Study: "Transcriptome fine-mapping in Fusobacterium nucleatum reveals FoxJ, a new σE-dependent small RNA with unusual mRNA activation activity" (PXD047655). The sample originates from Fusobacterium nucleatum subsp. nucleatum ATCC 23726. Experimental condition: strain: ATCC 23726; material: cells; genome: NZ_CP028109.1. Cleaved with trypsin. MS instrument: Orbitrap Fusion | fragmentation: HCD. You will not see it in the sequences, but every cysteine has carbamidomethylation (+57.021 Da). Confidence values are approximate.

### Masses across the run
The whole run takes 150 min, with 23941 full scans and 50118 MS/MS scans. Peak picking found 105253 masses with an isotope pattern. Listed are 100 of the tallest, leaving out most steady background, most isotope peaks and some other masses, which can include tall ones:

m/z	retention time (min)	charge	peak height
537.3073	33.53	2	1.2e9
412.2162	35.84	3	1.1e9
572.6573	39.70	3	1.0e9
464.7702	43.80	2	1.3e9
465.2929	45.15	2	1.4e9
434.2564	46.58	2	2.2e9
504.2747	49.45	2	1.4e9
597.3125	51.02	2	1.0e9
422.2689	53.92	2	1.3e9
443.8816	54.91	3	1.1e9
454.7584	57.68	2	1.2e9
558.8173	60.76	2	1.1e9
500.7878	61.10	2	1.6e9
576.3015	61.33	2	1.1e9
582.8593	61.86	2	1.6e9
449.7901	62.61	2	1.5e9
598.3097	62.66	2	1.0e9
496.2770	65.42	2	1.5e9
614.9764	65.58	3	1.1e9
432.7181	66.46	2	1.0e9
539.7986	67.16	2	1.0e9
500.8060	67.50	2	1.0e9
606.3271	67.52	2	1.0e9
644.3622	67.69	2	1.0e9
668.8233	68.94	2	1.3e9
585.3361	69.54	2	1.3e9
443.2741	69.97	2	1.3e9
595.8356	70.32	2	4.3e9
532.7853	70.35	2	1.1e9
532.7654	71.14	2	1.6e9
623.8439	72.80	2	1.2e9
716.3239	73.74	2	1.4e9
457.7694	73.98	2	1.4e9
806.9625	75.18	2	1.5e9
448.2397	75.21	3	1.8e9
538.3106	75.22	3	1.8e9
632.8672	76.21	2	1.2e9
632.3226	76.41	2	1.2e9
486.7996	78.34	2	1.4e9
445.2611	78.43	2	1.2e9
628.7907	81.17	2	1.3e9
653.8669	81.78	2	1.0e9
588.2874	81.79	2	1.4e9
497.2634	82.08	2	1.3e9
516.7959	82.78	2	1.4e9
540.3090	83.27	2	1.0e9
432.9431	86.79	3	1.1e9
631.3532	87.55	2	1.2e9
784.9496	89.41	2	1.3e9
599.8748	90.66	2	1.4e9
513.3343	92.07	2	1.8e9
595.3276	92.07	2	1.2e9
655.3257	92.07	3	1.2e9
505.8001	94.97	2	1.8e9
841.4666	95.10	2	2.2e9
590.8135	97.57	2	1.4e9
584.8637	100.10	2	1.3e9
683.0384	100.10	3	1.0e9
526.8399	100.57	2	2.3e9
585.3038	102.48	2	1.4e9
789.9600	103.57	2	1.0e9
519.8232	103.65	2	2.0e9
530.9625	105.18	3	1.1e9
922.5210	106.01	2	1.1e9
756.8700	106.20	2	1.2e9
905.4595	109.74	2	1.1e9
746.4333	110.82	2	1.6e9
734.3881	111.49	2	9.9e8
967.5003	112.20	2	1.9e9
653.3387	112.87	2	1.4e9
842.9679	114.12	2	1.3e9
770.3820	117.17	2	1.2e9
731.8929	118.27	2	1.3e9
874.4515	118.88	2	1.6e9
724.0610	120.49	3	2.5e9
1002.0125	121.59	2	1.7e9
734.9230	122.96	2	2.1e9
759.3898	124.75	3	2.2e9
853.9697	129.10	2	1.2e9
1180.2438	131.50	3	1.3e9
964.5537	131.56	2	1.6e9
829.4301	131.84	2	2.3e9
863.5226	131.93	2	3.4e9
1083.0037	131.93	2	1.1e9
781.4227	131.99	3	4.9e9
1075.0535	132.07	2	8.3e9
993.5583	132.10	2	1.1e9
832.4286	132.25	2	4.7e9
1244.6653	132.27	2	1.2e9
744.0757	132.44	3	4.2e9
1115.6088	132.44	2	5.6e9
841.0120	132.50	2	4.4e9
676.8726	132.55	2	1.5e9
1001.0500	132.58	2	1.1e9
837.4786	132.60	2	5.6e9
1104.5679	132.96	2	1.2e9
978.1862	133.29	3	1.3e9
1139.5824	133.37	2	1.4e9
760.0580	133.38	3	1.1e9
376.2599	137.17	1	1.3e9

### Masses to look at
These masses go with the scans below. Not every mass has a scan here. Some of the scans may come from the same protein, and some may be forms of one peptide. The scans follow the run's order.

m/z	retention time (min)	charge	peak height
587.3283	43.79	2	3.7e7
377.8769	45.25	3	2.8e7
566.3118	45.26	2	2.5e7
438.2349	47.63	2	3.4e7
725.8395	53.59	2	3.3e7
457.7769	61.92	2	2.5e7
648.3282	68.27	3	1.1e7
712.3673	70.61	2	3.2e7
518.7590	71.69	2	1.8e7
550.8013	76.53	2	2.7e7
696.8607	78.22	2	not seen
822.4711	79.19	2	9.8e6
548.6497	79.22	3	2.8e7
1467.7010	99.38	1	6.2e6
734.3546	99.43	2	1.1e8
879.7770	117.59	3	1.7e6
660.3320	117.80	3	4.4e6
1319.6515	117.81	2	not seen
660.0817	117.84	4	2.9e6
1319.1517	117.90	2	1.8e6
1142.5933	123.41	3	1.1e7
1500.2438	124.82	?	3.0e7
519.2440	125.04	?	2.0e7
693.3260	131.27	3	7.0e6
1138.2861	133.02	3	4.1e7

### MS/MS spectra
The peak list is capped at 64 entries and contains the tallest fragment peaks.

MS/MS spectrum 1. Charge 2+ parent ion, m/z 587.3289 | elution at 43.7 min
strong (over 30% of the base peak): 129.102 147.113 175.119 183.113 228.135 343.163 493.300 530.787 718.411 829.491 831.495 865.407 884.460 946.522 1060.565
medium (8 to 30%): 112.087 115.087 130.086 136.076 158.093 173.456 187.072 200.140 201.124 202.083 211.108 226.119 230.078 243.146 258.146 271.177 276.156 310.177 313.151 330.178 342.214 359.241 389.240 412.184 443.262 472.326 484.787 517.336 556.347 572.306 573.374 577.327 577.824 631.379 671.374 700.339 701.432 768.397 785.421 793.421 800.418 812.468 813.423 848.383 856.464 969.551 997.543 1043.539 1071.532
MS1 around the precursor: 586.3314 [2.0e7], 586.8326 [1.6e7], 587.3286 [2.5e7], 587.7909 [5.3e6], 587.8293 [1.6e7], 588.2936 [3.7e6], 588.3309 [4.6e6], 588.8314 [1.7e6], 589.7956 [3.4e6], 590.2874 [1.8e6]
Likeliest peptide: INDLSNKIEK
Match confidence: 0.99
Not ruled out: none
Protein: Lipoprotein (HMPREF0397_1348, D5RDR3)
Annotated peaks: y6 718.411; b3 343.163; y8 946.522; y1-H2O 129.102; y1 147.113; y9 1060.565; y7 831.495; b2 228.135; y9++ 530.787; y1-NH3 130.086; internal LSNK 443.262; b7 785.421; b2-NH3 211.108; y2-H2O 258.146; y3 389.240; y5 631.379; y2 276.156; internal SNK 330.178; y9-NH3 1043.539; y4 517.336; a2 200.140; b7-NH3 768.397
Probable second peptide in the scan: ADRQQTLAIR [z=2] - y1 175.119; b2 187.072; y3 359.241; y4 472.326; y5 573.374; b6 700.339; y6 701.432; b7 813.423; y7 829.491; b8 884.460; b9 997.543

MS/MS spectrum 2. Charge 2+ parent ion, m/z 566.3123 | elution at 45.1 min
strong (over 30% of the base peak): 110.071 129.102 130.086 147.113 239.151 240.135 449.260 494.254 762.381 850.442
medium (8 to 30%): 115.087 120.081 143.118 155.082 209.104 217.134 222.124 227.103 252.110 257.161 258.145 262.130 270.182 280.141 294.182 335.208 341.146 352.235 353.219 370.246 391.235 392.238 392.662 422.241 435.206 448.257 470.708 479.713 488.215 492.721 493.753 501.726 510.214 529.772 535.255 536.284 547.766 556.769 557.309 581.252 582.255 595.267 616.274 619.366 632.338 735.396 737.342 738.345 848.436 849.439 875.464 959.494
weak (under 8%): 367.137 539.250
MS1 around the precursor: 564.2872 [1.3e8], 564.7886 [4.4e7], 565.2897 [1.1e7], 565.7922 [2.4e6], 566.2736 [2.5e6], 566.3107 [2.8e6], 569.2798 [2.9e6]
Likeliest peptide: QKLPENFQK
Match confidence: 0.99
Not ruled out: none
Protein: Acetyl-coenzyme A carboxylase carboxyl transferase subunit beta (accD, Q8RGA0)
Annotated peaks: y1-H2O 129.102; y6 762.381; y1 147.113; b2-NH3 240.135; b2-H2O 239.151; y1-NH3 130.086; b3-NH3 353.219; y7 875.464; internal PEN 341.146; b3 370.246; y4 536.284; imm F 120.081; internal PENF 488.215; y2-NH3 258.145; precursor-H2O++ 557.309; b3-H2O 352.235; y3 422.241; internal PENFQ 616.274; b2 257.161

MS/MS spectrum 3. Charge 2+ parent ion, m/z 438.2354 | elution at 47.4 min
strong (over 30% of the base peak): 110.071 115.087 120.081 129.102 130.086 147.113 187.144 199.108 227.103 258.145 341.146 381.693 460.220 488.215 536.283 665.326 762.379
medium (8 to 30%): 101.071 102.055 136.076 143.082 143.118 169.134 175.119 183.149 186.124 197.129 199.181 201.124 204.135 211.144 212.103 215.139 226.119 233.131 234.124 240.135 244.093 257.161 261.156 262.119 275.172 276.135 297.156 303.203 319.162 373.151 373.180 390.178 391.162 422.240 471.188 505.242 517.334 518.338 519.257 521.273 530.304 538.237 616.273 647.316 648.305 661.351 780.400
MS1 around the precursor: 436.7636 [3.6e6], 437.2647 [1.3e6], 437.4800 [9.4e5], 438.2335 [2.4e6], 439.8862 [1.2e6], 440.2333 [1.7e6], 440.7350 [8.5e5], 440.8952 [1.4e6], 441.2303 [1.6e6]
Compared with scan 2, the neutral mass is about 256.15 Da lighter. Recurring here: scan 2's y1, y3, y4 and y6.
Likeliest peptide: LPENFQK
Match confidence: 0.99
Not ruled out: none
Protein: Acetyl-coenzyme A carboxylase carboxyl transferase subunit beta (accD, Q8RGA0)
Annotated peaks: y1-H2O 129.102; internal PEN 341.146; y6++ 381.693; y1 147.113; y5 665.326; y1-NH3 130.086; y4 536.283; y6 762.379; imm F 120.081; y2-NH3 258.145; internal PENF 488.215; y3 422.240; a2 183.149; y2 275.172; internal ENF-H2O 373.151; y2-H2O 257.161; y5-H2O 647.316; b2 211.144; internal NFQ 390.178; imm Q 101.071; y4-NH3 519.257; internal ENF 391.162; imm E 102.055; y5-NH3 648.305; internal PENFQ 616.273; y6-NH3++ 373.180

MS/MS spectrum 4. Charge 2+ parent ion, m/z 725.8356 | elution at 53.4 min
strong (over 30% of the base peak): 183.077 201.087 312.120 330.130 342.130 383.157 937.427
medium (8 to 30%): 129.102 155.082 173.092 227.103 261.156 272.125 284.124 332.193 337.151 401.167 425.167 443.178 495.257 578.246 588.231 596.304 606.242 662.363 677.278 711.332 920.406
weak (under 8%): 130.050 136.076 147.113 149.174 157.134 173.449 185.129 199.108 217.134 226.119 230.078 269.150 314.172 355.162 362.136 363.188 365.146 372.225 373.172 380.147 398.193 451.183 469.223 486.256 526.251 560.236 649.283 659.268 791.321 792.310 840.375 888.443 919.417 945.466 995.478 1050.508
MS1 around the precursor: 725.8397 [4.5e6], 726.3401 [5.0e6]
Likeliest peptide: EAEAIPEDTYANK
Match confidence: 0.99
Not ruled out: none
Protein: Lipoprotein (HMPREF0397_1348, D5RDR3)
Annotated peaks: y8 937.427; b2 201.087; b3-H2O 312.120; b3 330.130; internal PED 342.130; b4-H2O 383.157; b2-H2O 183.077; b4 401.167; a2 173.092; internal PEDT 443.178; y1-H2O 129.102; y5 596.304; internal PEDTYA 677.278; internal AEA 272.125; y3 332.193; internal PE 227.103; internal PEDTY 606.242; y6 711.332; y2 261.156; y4 495.257; y8-NH3 920.406; internal EAI 314.172; y1 147.113; imm Y 136.076; y9 1050.508; y8-H2O 919.417; internal AI-CO 157.134; internal AI 185.129; a4 373.172; internal PE-CO 199.108; internal DTY 380.147; internal DTYA 451.183; y7 840.375; internal DTY-H2O 362.136

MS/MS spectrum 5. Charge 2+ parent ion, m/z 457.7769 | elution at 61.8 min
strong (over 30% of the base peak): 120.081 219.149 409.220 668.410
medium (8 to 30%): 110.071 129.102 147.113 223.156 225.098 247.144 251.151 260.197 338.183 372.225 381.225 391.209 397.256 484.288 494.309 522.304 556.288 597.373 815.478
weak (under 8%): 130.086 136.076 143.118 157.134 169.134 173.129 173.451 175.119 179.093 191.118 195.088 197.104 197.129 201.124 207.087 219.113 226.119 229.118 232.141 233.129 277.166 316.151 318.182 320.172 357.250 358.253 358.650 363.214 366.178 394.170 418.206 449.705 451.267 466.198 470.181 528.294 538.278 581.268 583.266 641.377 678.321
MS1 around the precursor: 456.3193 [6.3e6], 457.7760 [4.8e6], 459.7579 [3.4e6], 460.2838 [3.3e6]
Likeliest peptide: VFALSHIK
Match confidence: 0.99
Not ruled out: none
Protein: Ribonuclease 3 (rnc, Q8RGX3)
Annotated peaks: imm F 120.081; a2 219.149; y6 668.410; internal ALSH 409.220; internal LSH 338.183; imm H 110.071; b2 247.144; internal SH 225.098; y4 484.288; y1 147.113; y5 597.373; internal HI 251.151; y1-H2O 129.102; y3 397.256; y7 815.478; y2 260.197; internal HI-CO 223.156; internal FA-CO 191.118; internal SH-CO 197.104; y1-NH3 130.086; internal LS-CO 173.129; internal LSH-H2O 320.172; internal LS 201.124; internal FA 219.113; internal LSHI 451.267; b3 318.182; internal SH-H2O 207.087

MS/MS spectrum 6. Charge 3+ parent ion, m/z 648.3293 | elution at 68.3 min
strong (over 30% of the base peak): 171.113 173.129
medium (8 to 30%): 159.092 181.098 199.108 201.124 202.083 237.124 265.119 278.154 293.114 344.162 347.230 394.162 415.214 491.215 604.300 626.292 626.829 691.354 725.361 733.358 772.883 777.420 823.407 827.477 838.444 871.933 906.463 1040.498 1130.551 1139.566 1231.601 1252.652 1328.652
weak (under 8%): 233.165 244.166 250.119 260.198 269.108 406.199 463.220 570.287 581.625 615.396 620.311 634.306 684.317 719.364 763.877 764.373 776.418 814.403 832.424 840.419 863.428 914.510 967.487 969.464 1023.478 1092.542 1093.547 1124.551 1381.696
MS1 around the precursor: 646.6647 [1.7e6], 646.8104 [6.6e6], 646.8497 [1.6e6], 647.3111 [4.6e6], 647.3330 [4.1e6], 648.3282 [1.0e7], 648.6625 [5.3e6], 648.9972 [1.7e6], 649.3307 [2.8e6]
Likeliest peptide: TVPTYELVAERGPDHMK
Match confidence: 0.99
Not ruled out: none
Protein: Ribonuclease 3 (rnc, Q8RGX3)
Annotated peaks: a2 173.129; internal VA 171.113; y14++ 823.407; y13++ 772.883; y9 1040.498; y15++ 871.933; y3 415.214; y10 1139.566; internal PTYE 491.215; internal PT 199.108; b2 201.124; y2 278.154; internal YE 293.114; internal TY-CO 237.124; internal TY 265.119; y11 1252.652; y12++ 691.354; internal PT-H2O 181.098; internal TYE 394.162; internal PTYEL 604.300; y11++ 626.829; internal HM 269.108; y6 684.317; y15+++ 581.625; y12 1381.696; y14-H2O++ 814.403; y7 840.419; y10++ 570.287; y8 969.464; y13-NH3++ 764.373; internal YEL 406.199; y15-NH3++ 863.428; y13-H2O++ 763.877; y9-NH3 1023.478

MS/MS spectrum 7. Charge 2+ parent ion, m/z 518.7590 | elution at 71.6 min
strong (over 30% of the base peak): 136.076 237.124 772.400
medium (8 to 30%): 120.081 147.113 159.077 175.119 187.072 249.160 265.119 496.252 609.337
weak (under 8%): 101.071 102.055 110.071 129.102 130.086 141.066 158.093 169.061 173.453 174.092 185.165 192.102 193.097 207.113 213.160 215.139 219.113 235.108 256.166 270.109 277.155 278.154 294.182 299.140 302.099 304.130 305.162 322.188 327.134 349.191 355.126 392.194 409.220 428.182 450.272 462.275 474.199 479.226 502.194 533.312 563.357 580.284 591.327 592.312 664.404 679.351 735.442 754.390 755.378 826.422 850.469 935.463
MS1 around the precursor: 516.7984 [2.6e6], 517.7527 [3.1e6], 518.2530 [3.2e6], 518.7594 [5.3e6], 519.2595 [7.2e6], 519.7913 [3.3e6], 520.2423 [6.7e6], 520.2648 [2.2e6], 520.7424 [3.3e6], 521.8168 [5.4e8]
Likeliest peptide: TYYISSFR
Match confidence: 0.99
Not ruled out: none
Protein: Lipoprotein (HMPREF0397_1348, D5RDR3)
Annotated peaks: a2 237.124; y6 772.400; imm Y 136.076; y4 496.252; y5 609.337; b2 265.119; imm F 120.081; y1 175.119; internal YI-CO 249.160; y2-NH3 305.162; y4-NH3 479.226; internal YI 277.155; internal YY-CO 299.140; y3 409.220; y1-NH3 158.093; y3-NH3 392.194; y6-H2O 754.390; y7 935.463; y6-NH3 755.378; y2 322.188; internal SF-CO 207.113; internal SF 235.108; internal YY 327.134; y5-H2O 591.327; b3 428.182; y5-NH3 592.312
Probable second peptide in the scan: DADATIGVFK [z=2] - y1 147.113; b2 187.072; y2 294.182; b3 302.099; y4 450.272; y5 563.357; y6 664.404; y7 735.442; y8 850.469

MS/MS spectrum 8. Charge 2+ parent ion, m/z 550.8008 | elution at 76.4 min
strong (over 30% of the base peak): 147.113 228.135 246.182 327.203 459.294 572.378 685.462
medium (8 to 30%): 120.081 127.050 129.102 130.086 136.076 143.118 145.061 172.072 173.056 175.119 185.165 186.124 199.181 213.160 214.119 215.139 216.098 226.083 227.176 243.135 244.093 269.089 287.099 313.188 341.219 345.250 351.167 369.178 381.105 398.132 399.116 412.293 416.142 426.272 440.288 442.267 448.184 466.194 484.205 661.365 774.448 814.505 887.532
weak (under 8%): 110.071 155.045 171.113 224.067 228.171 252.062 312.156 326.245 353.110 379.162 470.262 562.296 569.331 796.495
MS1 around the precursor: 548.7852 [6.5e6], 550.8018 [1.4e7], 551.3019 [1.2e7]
Likeliest peptide: DGNEILNVVK
Match confidence: 0.99
Not ruled out: none
Protein: Lipoprotein (HMPREF0397_1348, D5RDR3)
Annotated peaks: y5 572.378; internal LNV 327.203; y2 246.182; internal LN 228.135; y1 147.113; y4 459.294; y6 685.462; b3 287.099; b2 173.056; y1-H2O 129.102; internal ILN 341.219; y1-NH3 130.086; b4 416.142; y3 345.250; a2 145.061; y7 814.505; b3-H2O 269.089; internal NE 244.093; internal NV 214.119; internal ILNV 440.288; internal LNVV 426.272; internal NE-H2O 226.083; internal IL-CO 199.181; internal NV-CO 186.124; internal EI-CO 215.139; internal IL 227.176; b4-NH3 399.116; internal GN 172.072; internal NVV 313.188; internal NE-CO 216.098; y4-NH3 442.267; internal EI 243.135; b4-H2O 398.132; internal NEIL 470.262; y7-H2O 796.495; y2-H2O 228.171; b2-H2O 155.045

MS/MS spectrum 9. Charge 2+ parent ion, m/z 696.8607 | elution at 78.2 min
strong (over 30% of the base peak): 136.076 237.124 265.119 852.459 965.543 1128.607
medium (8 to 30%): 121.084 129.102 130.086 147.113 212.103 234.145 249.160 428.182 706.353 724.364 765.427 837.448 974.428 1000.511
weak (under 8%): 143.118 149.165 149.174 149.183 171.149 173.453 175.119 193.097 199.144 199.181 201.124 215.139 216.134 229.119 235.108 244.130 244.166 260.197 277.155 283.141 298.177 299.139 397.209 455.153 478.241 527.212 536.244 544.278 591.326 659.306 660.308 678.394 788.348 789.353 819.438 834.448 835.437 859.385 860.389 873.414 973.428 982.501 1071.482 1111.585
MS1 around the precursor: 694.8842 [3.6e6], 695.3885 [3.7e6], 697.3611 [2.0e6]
Against scan 7, the neutral mass is about 356.20 Da heavier. Recurring here: scan 7's b2 and b3. Moved by the same mass: that scan's y2 to 678.394 (y5 here), y3 to 765.427 (y6 here), y4 to 852.459 (y7 here), y5 to 965.543 (y8 here), y6 to 1128.607 (y9 here).
Likeliest peptide: TYYISSFRIDK
Match confidence: 0.99
Not ruled out: none
Protein: Lipoprotein (HMPREF0397_1348, D5RDR3)
Annotated peaks: a2 237.124; y7 852.459; imm Y 136.076; b2 265.119; y9 1128.607; y8 965.543; internal YI-CO 249.160; y1-H2O 129.102; y1 147.113; b3 428.182; y6 765.427; y1-NH3 130.086; internal IS 201.124; y7-NH3 835.437; y7-H2O 834.448; internal YI 277.155; internal SF 235.108; y5 678.394; internal ID 229.119; y9-NH3 1111.585; y2-H2O 244.130; internal SSFR 478.241
Probable second peptide in the scan: GDFPNAEDFYSK [z=2] - y2 234.145; y3 397.209; y4 544.278; y5 659.306; y6 788.348; y7 859.385; y8 973.428

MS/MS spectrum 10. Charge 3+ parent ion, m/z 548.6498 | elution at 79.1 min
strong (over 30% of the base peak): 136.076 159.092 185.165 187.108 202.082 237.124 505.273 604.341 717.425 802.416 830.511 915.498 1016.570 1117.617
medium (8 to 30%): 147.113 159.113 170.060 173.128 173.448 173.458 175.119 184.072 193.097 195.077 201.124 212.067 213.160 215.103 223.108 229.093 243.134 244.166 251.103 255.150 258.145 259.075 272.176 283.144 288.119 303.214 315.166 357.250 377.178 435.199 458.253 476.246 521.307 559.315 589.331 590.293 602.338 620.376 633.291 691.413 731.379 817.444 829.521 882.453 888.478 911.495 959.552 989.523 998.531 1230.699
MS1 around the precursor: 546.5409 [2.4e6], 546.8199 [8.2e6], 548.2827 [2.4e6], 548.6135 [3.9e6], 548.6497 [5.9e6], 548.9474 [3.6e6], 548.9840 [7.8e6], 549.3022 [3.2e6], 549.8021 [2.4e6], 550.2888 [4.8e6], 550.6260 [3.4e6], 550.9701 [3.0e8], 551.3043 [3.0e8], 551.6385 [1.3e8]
Likeliest peptide: LVSNLTGEILVSDRK
Match confidence: 0.99
Not ruled out: none
Protein: Lipoprotein (HMPREF0397_1348, D5RDR3)
Annotated peaks: a2 185.165; y6 717.425; y10 1117.617; y9 1016.570; y5 604.341; y7 830.511; y4 505.273; y1 147.113; y2 303.214; b2 213.160; internal SNL 315.166; y8 959.552; internal TGE 288.119; y10++ 559.315; y11 1230.699

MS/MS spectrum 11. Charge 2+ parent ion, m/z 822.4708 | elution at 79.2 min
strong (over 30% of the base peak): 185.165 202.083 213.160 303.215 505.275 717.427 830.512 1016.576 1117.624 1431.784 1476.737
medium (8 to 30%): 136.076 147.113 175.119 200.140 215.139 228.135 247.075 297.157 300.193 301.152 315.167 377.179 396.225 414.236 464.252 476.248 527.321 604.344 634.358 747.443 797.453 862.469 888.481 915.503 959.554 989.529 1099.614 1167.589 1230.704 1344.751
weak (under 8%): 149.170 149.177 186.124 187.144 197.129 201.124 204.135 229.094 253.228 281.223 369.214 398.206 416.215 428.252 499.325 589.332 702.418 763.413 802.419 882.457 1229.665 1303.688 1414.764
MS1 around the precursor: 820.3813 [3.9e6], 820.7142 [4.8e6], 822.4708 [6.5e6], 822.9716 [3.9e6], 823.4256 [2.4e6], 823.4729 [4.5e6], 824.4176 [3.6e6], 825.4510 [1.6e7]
The same neutral mass as scan 10, at another charge and at about the same time. Recurring here: that scan's y4, y5, y6, y7, y8, y9, y10 and y11.
Likeliest peptide: LVSNLTGEILVSDRK
Match confidence: 0.99
Not ruled out: none
Protein: Lipoprotein (HMPREF0397_1348, D5RDR3)
Annotated peaks: y10 1117.624; y9 1016.576; a2 185.165; b2 213.160; y2 303.215; internal SN 202.083; y6 717.427; y4 505.275; y13 1431.784; y7 830.512; y5 604.344; internal SNL 315.167; y11 1230.704; b4 414.236; y8 959.554; internal NL-CO 200.140; b5 527.321; b4-H2O 396.225; internal SNL-H2O 297.157; y1 147.113; internal LT 215.139; b3 300.193; internal NL 228.135; internal VSN 301.152; y12 1344.751; y10-H2O 1099.614; internal LT-CO 187.144; y13-NH3 1414.764; a5 499.325; internal SNLT 416.215; internal LT-H2O 197.129

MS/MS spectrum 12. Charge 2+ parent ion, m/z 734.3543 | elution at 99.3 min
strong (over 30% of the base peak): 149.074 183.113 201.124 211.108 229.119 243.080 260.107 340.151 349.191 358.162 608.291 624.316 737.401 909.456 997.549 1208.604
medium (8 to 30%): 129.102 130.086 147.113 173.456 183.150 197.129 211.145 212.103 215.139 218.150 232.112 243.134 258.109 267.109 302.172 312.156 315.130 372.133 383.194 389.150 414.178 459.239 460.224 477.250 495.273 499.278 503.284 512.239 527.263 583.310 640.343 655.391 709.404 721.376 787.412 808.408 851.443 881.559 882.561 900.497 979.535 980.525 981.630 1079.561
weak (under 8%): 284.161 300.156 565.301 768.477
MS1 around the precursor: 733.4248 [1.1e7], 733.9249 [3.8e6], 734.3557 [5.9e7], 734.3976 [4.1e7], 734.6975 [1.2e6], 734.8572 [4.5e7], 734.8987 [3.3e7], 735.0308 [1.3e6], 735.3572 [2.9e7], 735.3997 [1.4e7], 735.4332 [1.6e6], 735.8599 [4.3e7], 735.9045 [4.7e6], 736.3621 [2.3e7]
Likeliest peptide: MQEGLTSLMQMAK
Match confidence: 0.99
Not ruled out: none
Protein: Acetyl-coenzyme A carboxylase carboxyl transferase subunit beta (accD, Q8RGA0)
Annotated peaks: b2 260.107; y2-NH3 201.124; y8 909.456; y5 608.291; b2-NH3 243.080; y11 1208.604; y3 349.191; y10 1079.561; y7 808.408; y4 477.250; y4-NH3 460.224; y2 218.150; y1 147.113; y1-H2O 129.102; y6 721.376; b3 389.150; y4-H2O 459.239; internal QEG 315.130; internal LTS 302.172; a2 232.112; y1-NH3 130.086; internal LTS-H2O 284.161; internal EGL 300.156

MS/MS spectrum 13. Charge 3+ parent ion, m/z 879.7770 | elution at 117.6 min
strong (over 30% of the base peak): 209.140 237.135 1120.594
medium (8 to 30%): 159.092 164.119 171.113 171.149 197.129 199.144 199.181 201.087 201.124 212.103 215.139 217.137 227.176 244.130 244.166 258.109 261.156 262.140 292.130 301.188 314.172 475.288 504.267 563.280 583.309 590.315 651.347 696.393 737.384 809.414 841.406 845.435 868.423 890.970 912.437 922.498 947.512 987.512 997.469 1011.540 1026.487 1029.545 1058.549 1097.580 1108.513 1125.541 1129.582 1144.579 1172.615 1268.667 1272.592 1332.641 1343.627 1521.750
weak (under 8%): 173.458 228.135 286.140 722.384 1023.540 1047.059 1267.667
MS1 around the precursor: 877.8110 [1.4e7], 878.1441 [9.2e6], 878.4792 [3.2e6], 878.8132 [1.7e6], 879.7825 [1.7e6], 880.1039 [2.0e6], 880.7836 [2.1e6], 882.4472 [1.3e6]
Likeliest peptide: HVPVKEEIYQAAFQEMFDTINK
Match confidence: 0.90
Not ruled out: none
Protein: Lipoprotein (HMPREF0397_1348, D5RDR3)
Annotated peaks: a2 209.140; b2 237.135; y2 261.156; y4 475.288; internal PVKEE 583.309; y8 997.469; y6 737.384; internal PVKEEI 696.393; y7 868.423; y5 590.315; y11 1343.627; y2-NH3 244.130; y10 1272.592
Probable second peptide in the scan: EALLGMDALNQVEIDK [z=2] - b2 201.087; y2 262.140; b3 314.172; y4 504.267; y7 845.435; y10 1144.579; y12 1332.641

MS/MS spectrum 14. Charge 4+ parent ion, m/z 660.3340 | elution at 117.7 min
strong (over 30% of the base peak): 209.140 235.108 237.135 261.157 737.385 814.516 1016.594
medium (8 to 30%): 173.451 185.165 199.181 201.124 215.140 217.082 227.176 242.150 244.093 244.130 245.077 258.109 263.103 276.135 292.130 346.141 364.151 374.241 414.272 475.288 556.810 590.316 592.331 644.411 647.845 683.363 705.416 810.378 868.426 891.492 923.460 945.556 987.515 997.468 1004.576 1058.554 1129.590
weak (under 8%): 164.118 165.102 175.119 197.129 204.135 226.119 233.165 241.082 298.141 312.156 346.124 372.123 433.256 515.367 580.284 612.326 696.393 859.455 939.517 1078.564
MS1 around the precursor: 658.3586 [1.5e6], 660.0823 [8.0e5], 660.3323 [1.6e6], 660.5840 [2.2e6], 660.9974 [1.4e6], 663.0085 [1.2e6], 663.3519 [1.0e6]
Likeliest peptide: HVPVKEEIYQAAFQEMFDTINK with an M+1 precursor
Match confidence: 0.98
Not ruled out: none
Protein: Lipoprotein (HMPREF0397_1348, D5RDR3)
Annotated peaks: b2 237.135; a2 209.140; y2 261.157; y6 737.385; y7 868.426; y5 590.316; y4 475.288; y8 997.468; b11++ 647.845; y3 374.241; internal FDT 364.151; y2-NH3 244.130; b12++ 683.363; internal FDT-H2O 346.141; internal PVKEEI 696.393; b4 433.256; b9-NH3 1078.564; b10++ 612.326

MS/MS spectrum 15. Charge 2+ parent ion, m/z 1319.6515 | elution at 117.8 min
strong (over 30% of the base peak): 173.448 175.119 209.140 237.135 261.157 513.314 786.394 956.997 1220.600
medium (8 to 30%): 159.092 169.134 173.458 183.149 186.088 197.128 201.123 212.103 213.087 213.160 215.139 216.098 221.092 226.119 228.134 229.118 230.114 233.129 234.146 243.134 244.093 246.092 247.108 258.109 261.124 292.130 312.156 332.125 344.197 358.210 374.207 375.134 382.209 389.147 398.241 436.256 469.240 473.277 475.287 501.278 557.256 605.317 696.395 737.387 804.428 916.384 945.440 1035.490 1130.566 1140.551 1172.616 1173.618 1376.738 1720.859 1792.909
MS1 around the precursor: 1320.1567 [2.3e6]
Likeliest peptide: HVPVKEEIYQAAFQEMFDTINK with an M+1 precursor
Match confidence: 0.15
Not ruled out: HVPVKEEIYQAAFQ[Deamidated]EMFDTINK, probability 0.10; HVPVKEEIYQ[Deamidated]AAFQEMFDTINK, probability 0.10; other, probability 0.65
Protein: Lipoprotein (HMPREF0397_1348, D5RDR3), if the peptide is right
Annotated peaks (top candidate): a2 209.140; b2 237.135; y2 261.157; y4 475.287; y6 737.387

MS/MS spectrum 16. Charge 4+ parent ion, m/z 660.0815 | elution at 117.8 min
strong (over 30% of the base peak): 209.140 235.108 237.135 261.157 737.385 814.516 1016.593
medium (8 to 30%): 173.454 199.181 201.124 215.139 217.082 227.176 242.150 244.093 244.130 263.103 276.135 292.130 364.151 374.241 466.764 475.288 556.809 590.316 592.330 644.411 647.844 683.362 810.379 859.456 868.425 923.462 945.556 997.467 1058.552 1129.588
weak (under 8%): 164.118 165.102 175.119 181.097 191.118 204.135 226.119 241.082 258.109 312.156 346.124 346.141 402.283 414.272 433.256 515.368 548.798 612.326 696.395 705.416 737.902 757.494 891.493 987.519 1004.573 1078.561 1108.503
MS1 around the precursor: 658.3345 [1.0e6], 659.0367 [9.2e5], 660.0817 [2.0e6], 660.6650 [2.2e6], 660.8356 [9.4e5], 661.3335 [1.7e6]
Same neutral mass as scan 13, in a different charge state and at about the same time. Recurring here: that scan's b2, y2, y4, y5, y6, y7 and y8.
Likeliest peptide: HVPVKEEIYQAAFQEMFDTINK
Match confidence: 0.99
Not ruled out: none
Protein: Lipoprotein (HMPREF0397_1348, D5RDR3)
Annotated peaks: b2 237.135; a2 209.140; internal FD-CO 235.108; y6 737.385; y2 261.157; y5 590.316; y8 997.467; y4 475.288; y7 868.425; internal FD 263.103; b11++ 647.844; b12++ 683.362; internal FQ 276.135; internal YQ 292.130; internal FDT 364.151; y3 374.241; y2-NH3 244.130; internal DT 217.082; b8++ 466.764; internal TI 215.139; y9-NH3 1108.503; internal QE 258.109; internal FDT-H2O 346.141; b10++ 612.326; internal PVKEEI 696.395; b4 433.256; b9-NH3 1078.561

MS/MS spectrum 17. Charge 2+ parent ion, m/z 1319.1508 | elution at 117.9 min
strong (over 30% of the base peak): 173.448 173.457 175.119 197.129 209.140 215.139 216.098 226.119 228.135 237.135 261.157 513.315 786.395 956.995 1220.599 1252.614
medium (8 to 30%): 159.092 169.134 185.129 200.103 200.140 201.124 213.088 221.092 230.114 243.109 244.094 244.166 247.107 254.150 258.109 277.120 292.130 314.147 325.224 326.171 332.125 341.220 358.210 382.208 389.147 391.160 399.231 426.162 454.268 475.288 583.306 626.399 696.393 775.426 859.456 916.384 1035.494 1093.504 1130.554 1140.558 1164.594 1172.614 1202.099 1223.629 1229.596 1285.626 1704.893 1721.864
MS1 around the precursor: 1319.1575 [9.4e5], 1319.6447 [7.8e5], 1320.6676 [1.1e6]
Same neutral mass as scan 16, at another charge and at about the same time. Shared peaks include scan 16's b2, y2 and y4.
Likeliest peptide: HVPVKEEIYQAAFQEMFDTINK
Match confidence: 0.60
Not ruled out: other, probability 0.40
Protein: Lipoprotein (HMPREF0397_1348, D5RDR3), if the peptide is right
Annotated peaks: a2 209.140; b2 237.135; y2 261.157; y4 475.288; b10 1223.629

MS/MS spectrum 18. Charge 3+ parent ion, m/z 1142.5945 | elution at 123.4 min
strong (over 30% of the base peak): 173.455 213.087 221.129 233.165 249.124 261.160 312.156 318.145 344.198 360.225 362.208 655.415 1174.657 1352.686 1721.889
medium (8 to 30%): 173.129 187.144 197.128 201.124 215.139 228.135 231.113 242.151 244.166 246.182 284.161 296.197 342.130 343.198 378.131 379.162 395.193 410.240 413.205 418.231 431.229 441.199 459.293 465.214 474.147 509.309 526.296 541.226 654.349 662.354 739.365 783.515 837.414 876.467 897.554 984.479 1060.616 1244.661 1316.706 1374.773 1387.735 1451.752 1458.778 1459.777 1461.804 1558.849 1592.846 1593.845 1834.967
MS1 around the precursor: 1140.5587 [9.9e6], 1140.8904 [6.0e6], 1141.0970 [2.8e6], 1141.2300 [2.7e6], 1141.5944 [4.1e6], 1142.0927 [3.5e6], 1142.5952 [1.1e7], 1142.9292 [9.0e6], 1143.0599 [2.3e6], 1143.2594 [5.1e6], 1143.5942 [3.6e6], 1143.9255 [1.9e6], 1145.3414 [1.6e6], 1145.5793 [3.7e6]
Likeliest peptide: IFTFSIDNPDVTLQIEMSSINYNKPVVNVK
Match confidence: 0.99
Not ruled out: none
Protein: Lipoprotein (HMPREF0397_1348, D5RDR3)
Annotated peaks: y6 655.415; b2 261.160; a2 233.165; b3-H2O 344.198; b3 362.208; y10 1174.657; internal PDV 312.156; y15 1721.889; y3 360.225; y9 1060.616; y13 1461.804; y3-NH3 343.198; y4 459.293; internal PVVN 410.240; y2 246.182; y7 783.515; internal PDVTLQ 654.349; y8 897.554; y12 1374.773; y14 isotope 1593.845; internal PDVT 413.205; internal PVV 296.197; y14 1592.846; y16 1834.967; y22++ 1244.661; internal PVVNV 509.309

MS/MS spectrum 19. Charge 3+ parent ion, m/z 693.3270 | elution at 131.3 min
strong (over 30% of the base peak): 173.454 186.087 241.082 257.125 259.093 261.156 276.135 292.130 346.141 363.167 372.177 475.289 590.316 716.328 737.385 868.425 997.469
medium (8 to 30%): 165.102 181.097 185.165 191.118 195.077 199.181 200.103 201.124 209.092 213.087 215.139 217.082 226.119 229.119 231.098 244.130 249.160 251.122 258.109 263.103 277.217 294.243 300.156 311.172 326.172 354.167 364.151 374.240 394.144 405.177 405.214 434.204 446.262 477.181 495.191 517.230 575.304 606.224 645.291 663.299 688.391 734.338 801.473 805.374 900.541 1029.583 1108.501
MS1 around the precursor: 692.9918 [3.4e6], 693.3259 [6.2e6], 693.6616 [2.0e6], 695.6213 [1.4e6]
Likeliest peptide: EEIYQAAFQEMFDTINK with an M+1 precursor
Match confidence: 0.99
Not ruled out: none
Protein: Lipoprotein (HMPREF0397_1348, D5RDR3)
Annotated peaks: y2 261.156; internal YQ 292.130; y6 737.385; b2 259.093; y4 475.289; y5 590.316; internal FQ 276.135; y7 868.425; b3 372.177; y8 997.469; internal FDT-H2O 346.141; b2-H2O 241.082; b6-H2O 716.328; internal YQA 363.167; b3-H2O 354.167; a2 231.098; internal FDT 364.151; internal QE 258.109; y3 374.240; b6 734.338; y2-NH3 244.130; internal FD 263.103; internal TI 215.139; b7 805.374; internal IYQ 405.214; y9-NH3 1108.501; internal QA 200.103; internal DT 217.082; b4-H2O 517.230; b5 663.299; internal MFD 394.144; b5-H2O 645.291; internal FQE 405.177; internal MFDT 495.191; internal YQAA 434.204

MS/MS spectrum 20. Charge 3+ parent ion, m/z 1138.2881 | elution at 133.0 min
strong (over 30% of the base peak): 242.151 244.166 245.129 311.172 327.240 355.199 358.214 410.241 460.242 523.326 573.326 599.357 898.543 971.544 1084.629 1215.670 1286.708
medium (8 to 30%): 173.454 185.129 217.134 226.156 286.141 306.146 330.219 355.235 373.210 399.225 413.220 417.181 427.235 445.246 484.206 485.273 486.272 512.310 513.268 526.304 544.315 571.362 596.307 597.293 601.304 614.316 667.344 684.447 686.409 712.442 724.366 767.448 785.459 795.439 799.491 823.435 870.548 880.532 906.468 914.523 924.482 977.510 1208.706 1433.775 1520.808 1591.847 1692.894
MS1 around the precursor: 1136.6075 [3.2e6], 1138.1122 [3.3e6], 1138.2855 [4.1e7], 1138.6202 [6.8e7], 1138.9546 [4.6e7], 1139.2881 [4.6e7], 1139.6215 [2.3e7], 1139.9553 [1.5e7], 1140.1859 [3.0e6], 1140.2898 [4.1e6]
Likeliest peptide: LAGLPFISVPVNPTTGGVTASFAMLGDIIISEPK
Match confidence: 0.99
Not ruled out: none
Protein: Acetyl-coenzyme A carboxylase carboxyl transferase subunit beta (accD, Q8RGA0)
Annotated peaks: y9 971.544; y2 244.166; y4 460.242; b3 242.151; internal VPVN 410.241; y5 573.326; y3-H2O 355.199; b9 898.543; internal PF 245.129; internal LPF 358.214; a4 327.240; y12 1286.708; y11 1215.670; y10 1084.629; b6 599.357; internal PVN 311.172; b7 712.442; y6 686.409; internal LGDI 399.225; b9-H2O 880.532; y7 799.491; internal LGD 286.141; y14 1520.808; b4 355.235; y8 914.523; internal PFISV 544.315; b12 1208.706; internal PTTGGV 513.268; a7 684.447; internal PF-CO 217.134; y13 1433.775; internal PFIS 445.246; b2 185.129; y9++ 486.272; y16 1692.894; y2-H2O 226.156; a6 571.362; a9 870.548; y15 1591.847; internal MLGD 417.181; y3 373.210; internal ASF 306.146

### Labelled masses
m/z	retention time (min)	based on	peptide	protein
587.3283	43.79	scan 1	INDLSNKIEK	Lipoprotein (D5RDR3)
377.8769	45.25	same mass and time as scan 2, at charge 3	QKLPENFQK	accD
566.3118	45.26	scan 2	QKLPENFQK	accD
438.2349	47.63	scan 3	LPENFQK	accD
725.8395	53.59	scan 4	EAEAIPEDTYANK	Lipoprotein (D5RDR3)
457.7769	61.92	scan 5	VFALSHIK	rnc
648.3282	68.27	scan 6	TVPTYELVAERGPDHMK	rnc
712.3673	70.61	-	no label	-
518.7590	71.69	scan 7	TYYISSFR	Lipoprotein (D5RDR3)
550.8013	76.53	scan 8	DGNEILNVVK	Lipoprotein (D5RDR3)
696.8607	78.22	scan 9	TYYISSFRIDK	Lipoprotein (D5RDR3)
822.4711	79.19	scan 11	LVSNLTGEILVSDRK	Lipoprotein (D5RDR3)
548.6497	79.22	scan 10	LVSNLTGEILVSDRK	Lipoprotein (D5RDR3)
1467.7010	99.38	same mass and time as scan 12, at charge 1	MQEGLTSLMQMAK	accD
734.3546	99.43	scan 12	MQEGLTSLMQMAK	accD
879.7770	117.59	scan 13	HVPVKEEIYQAAFQEMFDTINK	Lipoprotein (D5RDR3)
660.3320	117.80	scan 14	HVPVKEEIYQAAFQEMFDTINK with an M+1 precursor	Lipoprotein (D5RDR3)
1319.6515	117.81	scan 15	HVPVKEEIYQAAFQEMFDTINK with an M+1 precursor (only a guess)	Lipoprotein (D5RDR3), if the peptide is right
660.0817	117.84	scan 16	HVPVKEEIYQAAFQEMFDTINK	Lipoprotein (D5RDR3)
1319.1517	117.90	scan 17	HVPVKEEIYQAAFQEMFDTINK (uncertain)	Lipoprotein (D5RDR3), if the peptide is right
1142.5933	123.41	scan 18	IFTFSIDNPDVTLQIEMSSINYNKPVVNVK	Lipoprotein (D5RDR3)
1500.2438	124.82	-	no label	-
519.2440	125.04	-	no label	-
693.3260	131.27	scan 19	EEIYQAAFQEMFDTINK with an M+1 precursor	Lipoprotein (D5RDR3)
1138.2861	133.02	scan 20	LAGLPFISVPVNPTTGGVTASFAMLGDIIISEPK	accD

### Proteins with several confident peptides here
- Scans 1, 4, 7, 8, 9, 10, 11, 13, 14, 16, 18 and 19: 9 peptides of Lipoprotein (HMPREF0397_1348, D5RDR3). These scans cover residues 70-82, 107-116, 145-174, 188-197, 217-231, 243-253 and 265-286 of its 295 residues. Scans 15 and 17 may belong here too.
- Scans 2, 3, 12 and 20: 4 peptides of Acetyl-coenzyme A carboxylase carboxyl transferase subunit beta (accD, Q8RGA0). These scans cover residues 193-205, 215-248 and 265-273 of its 304 residues.
- Scans 5 and 6: 2 peptides of Ribonuclease 3 (rnc, Q8RGX3). These scans cover residues 139-146 and 175-191 of its 234 residues.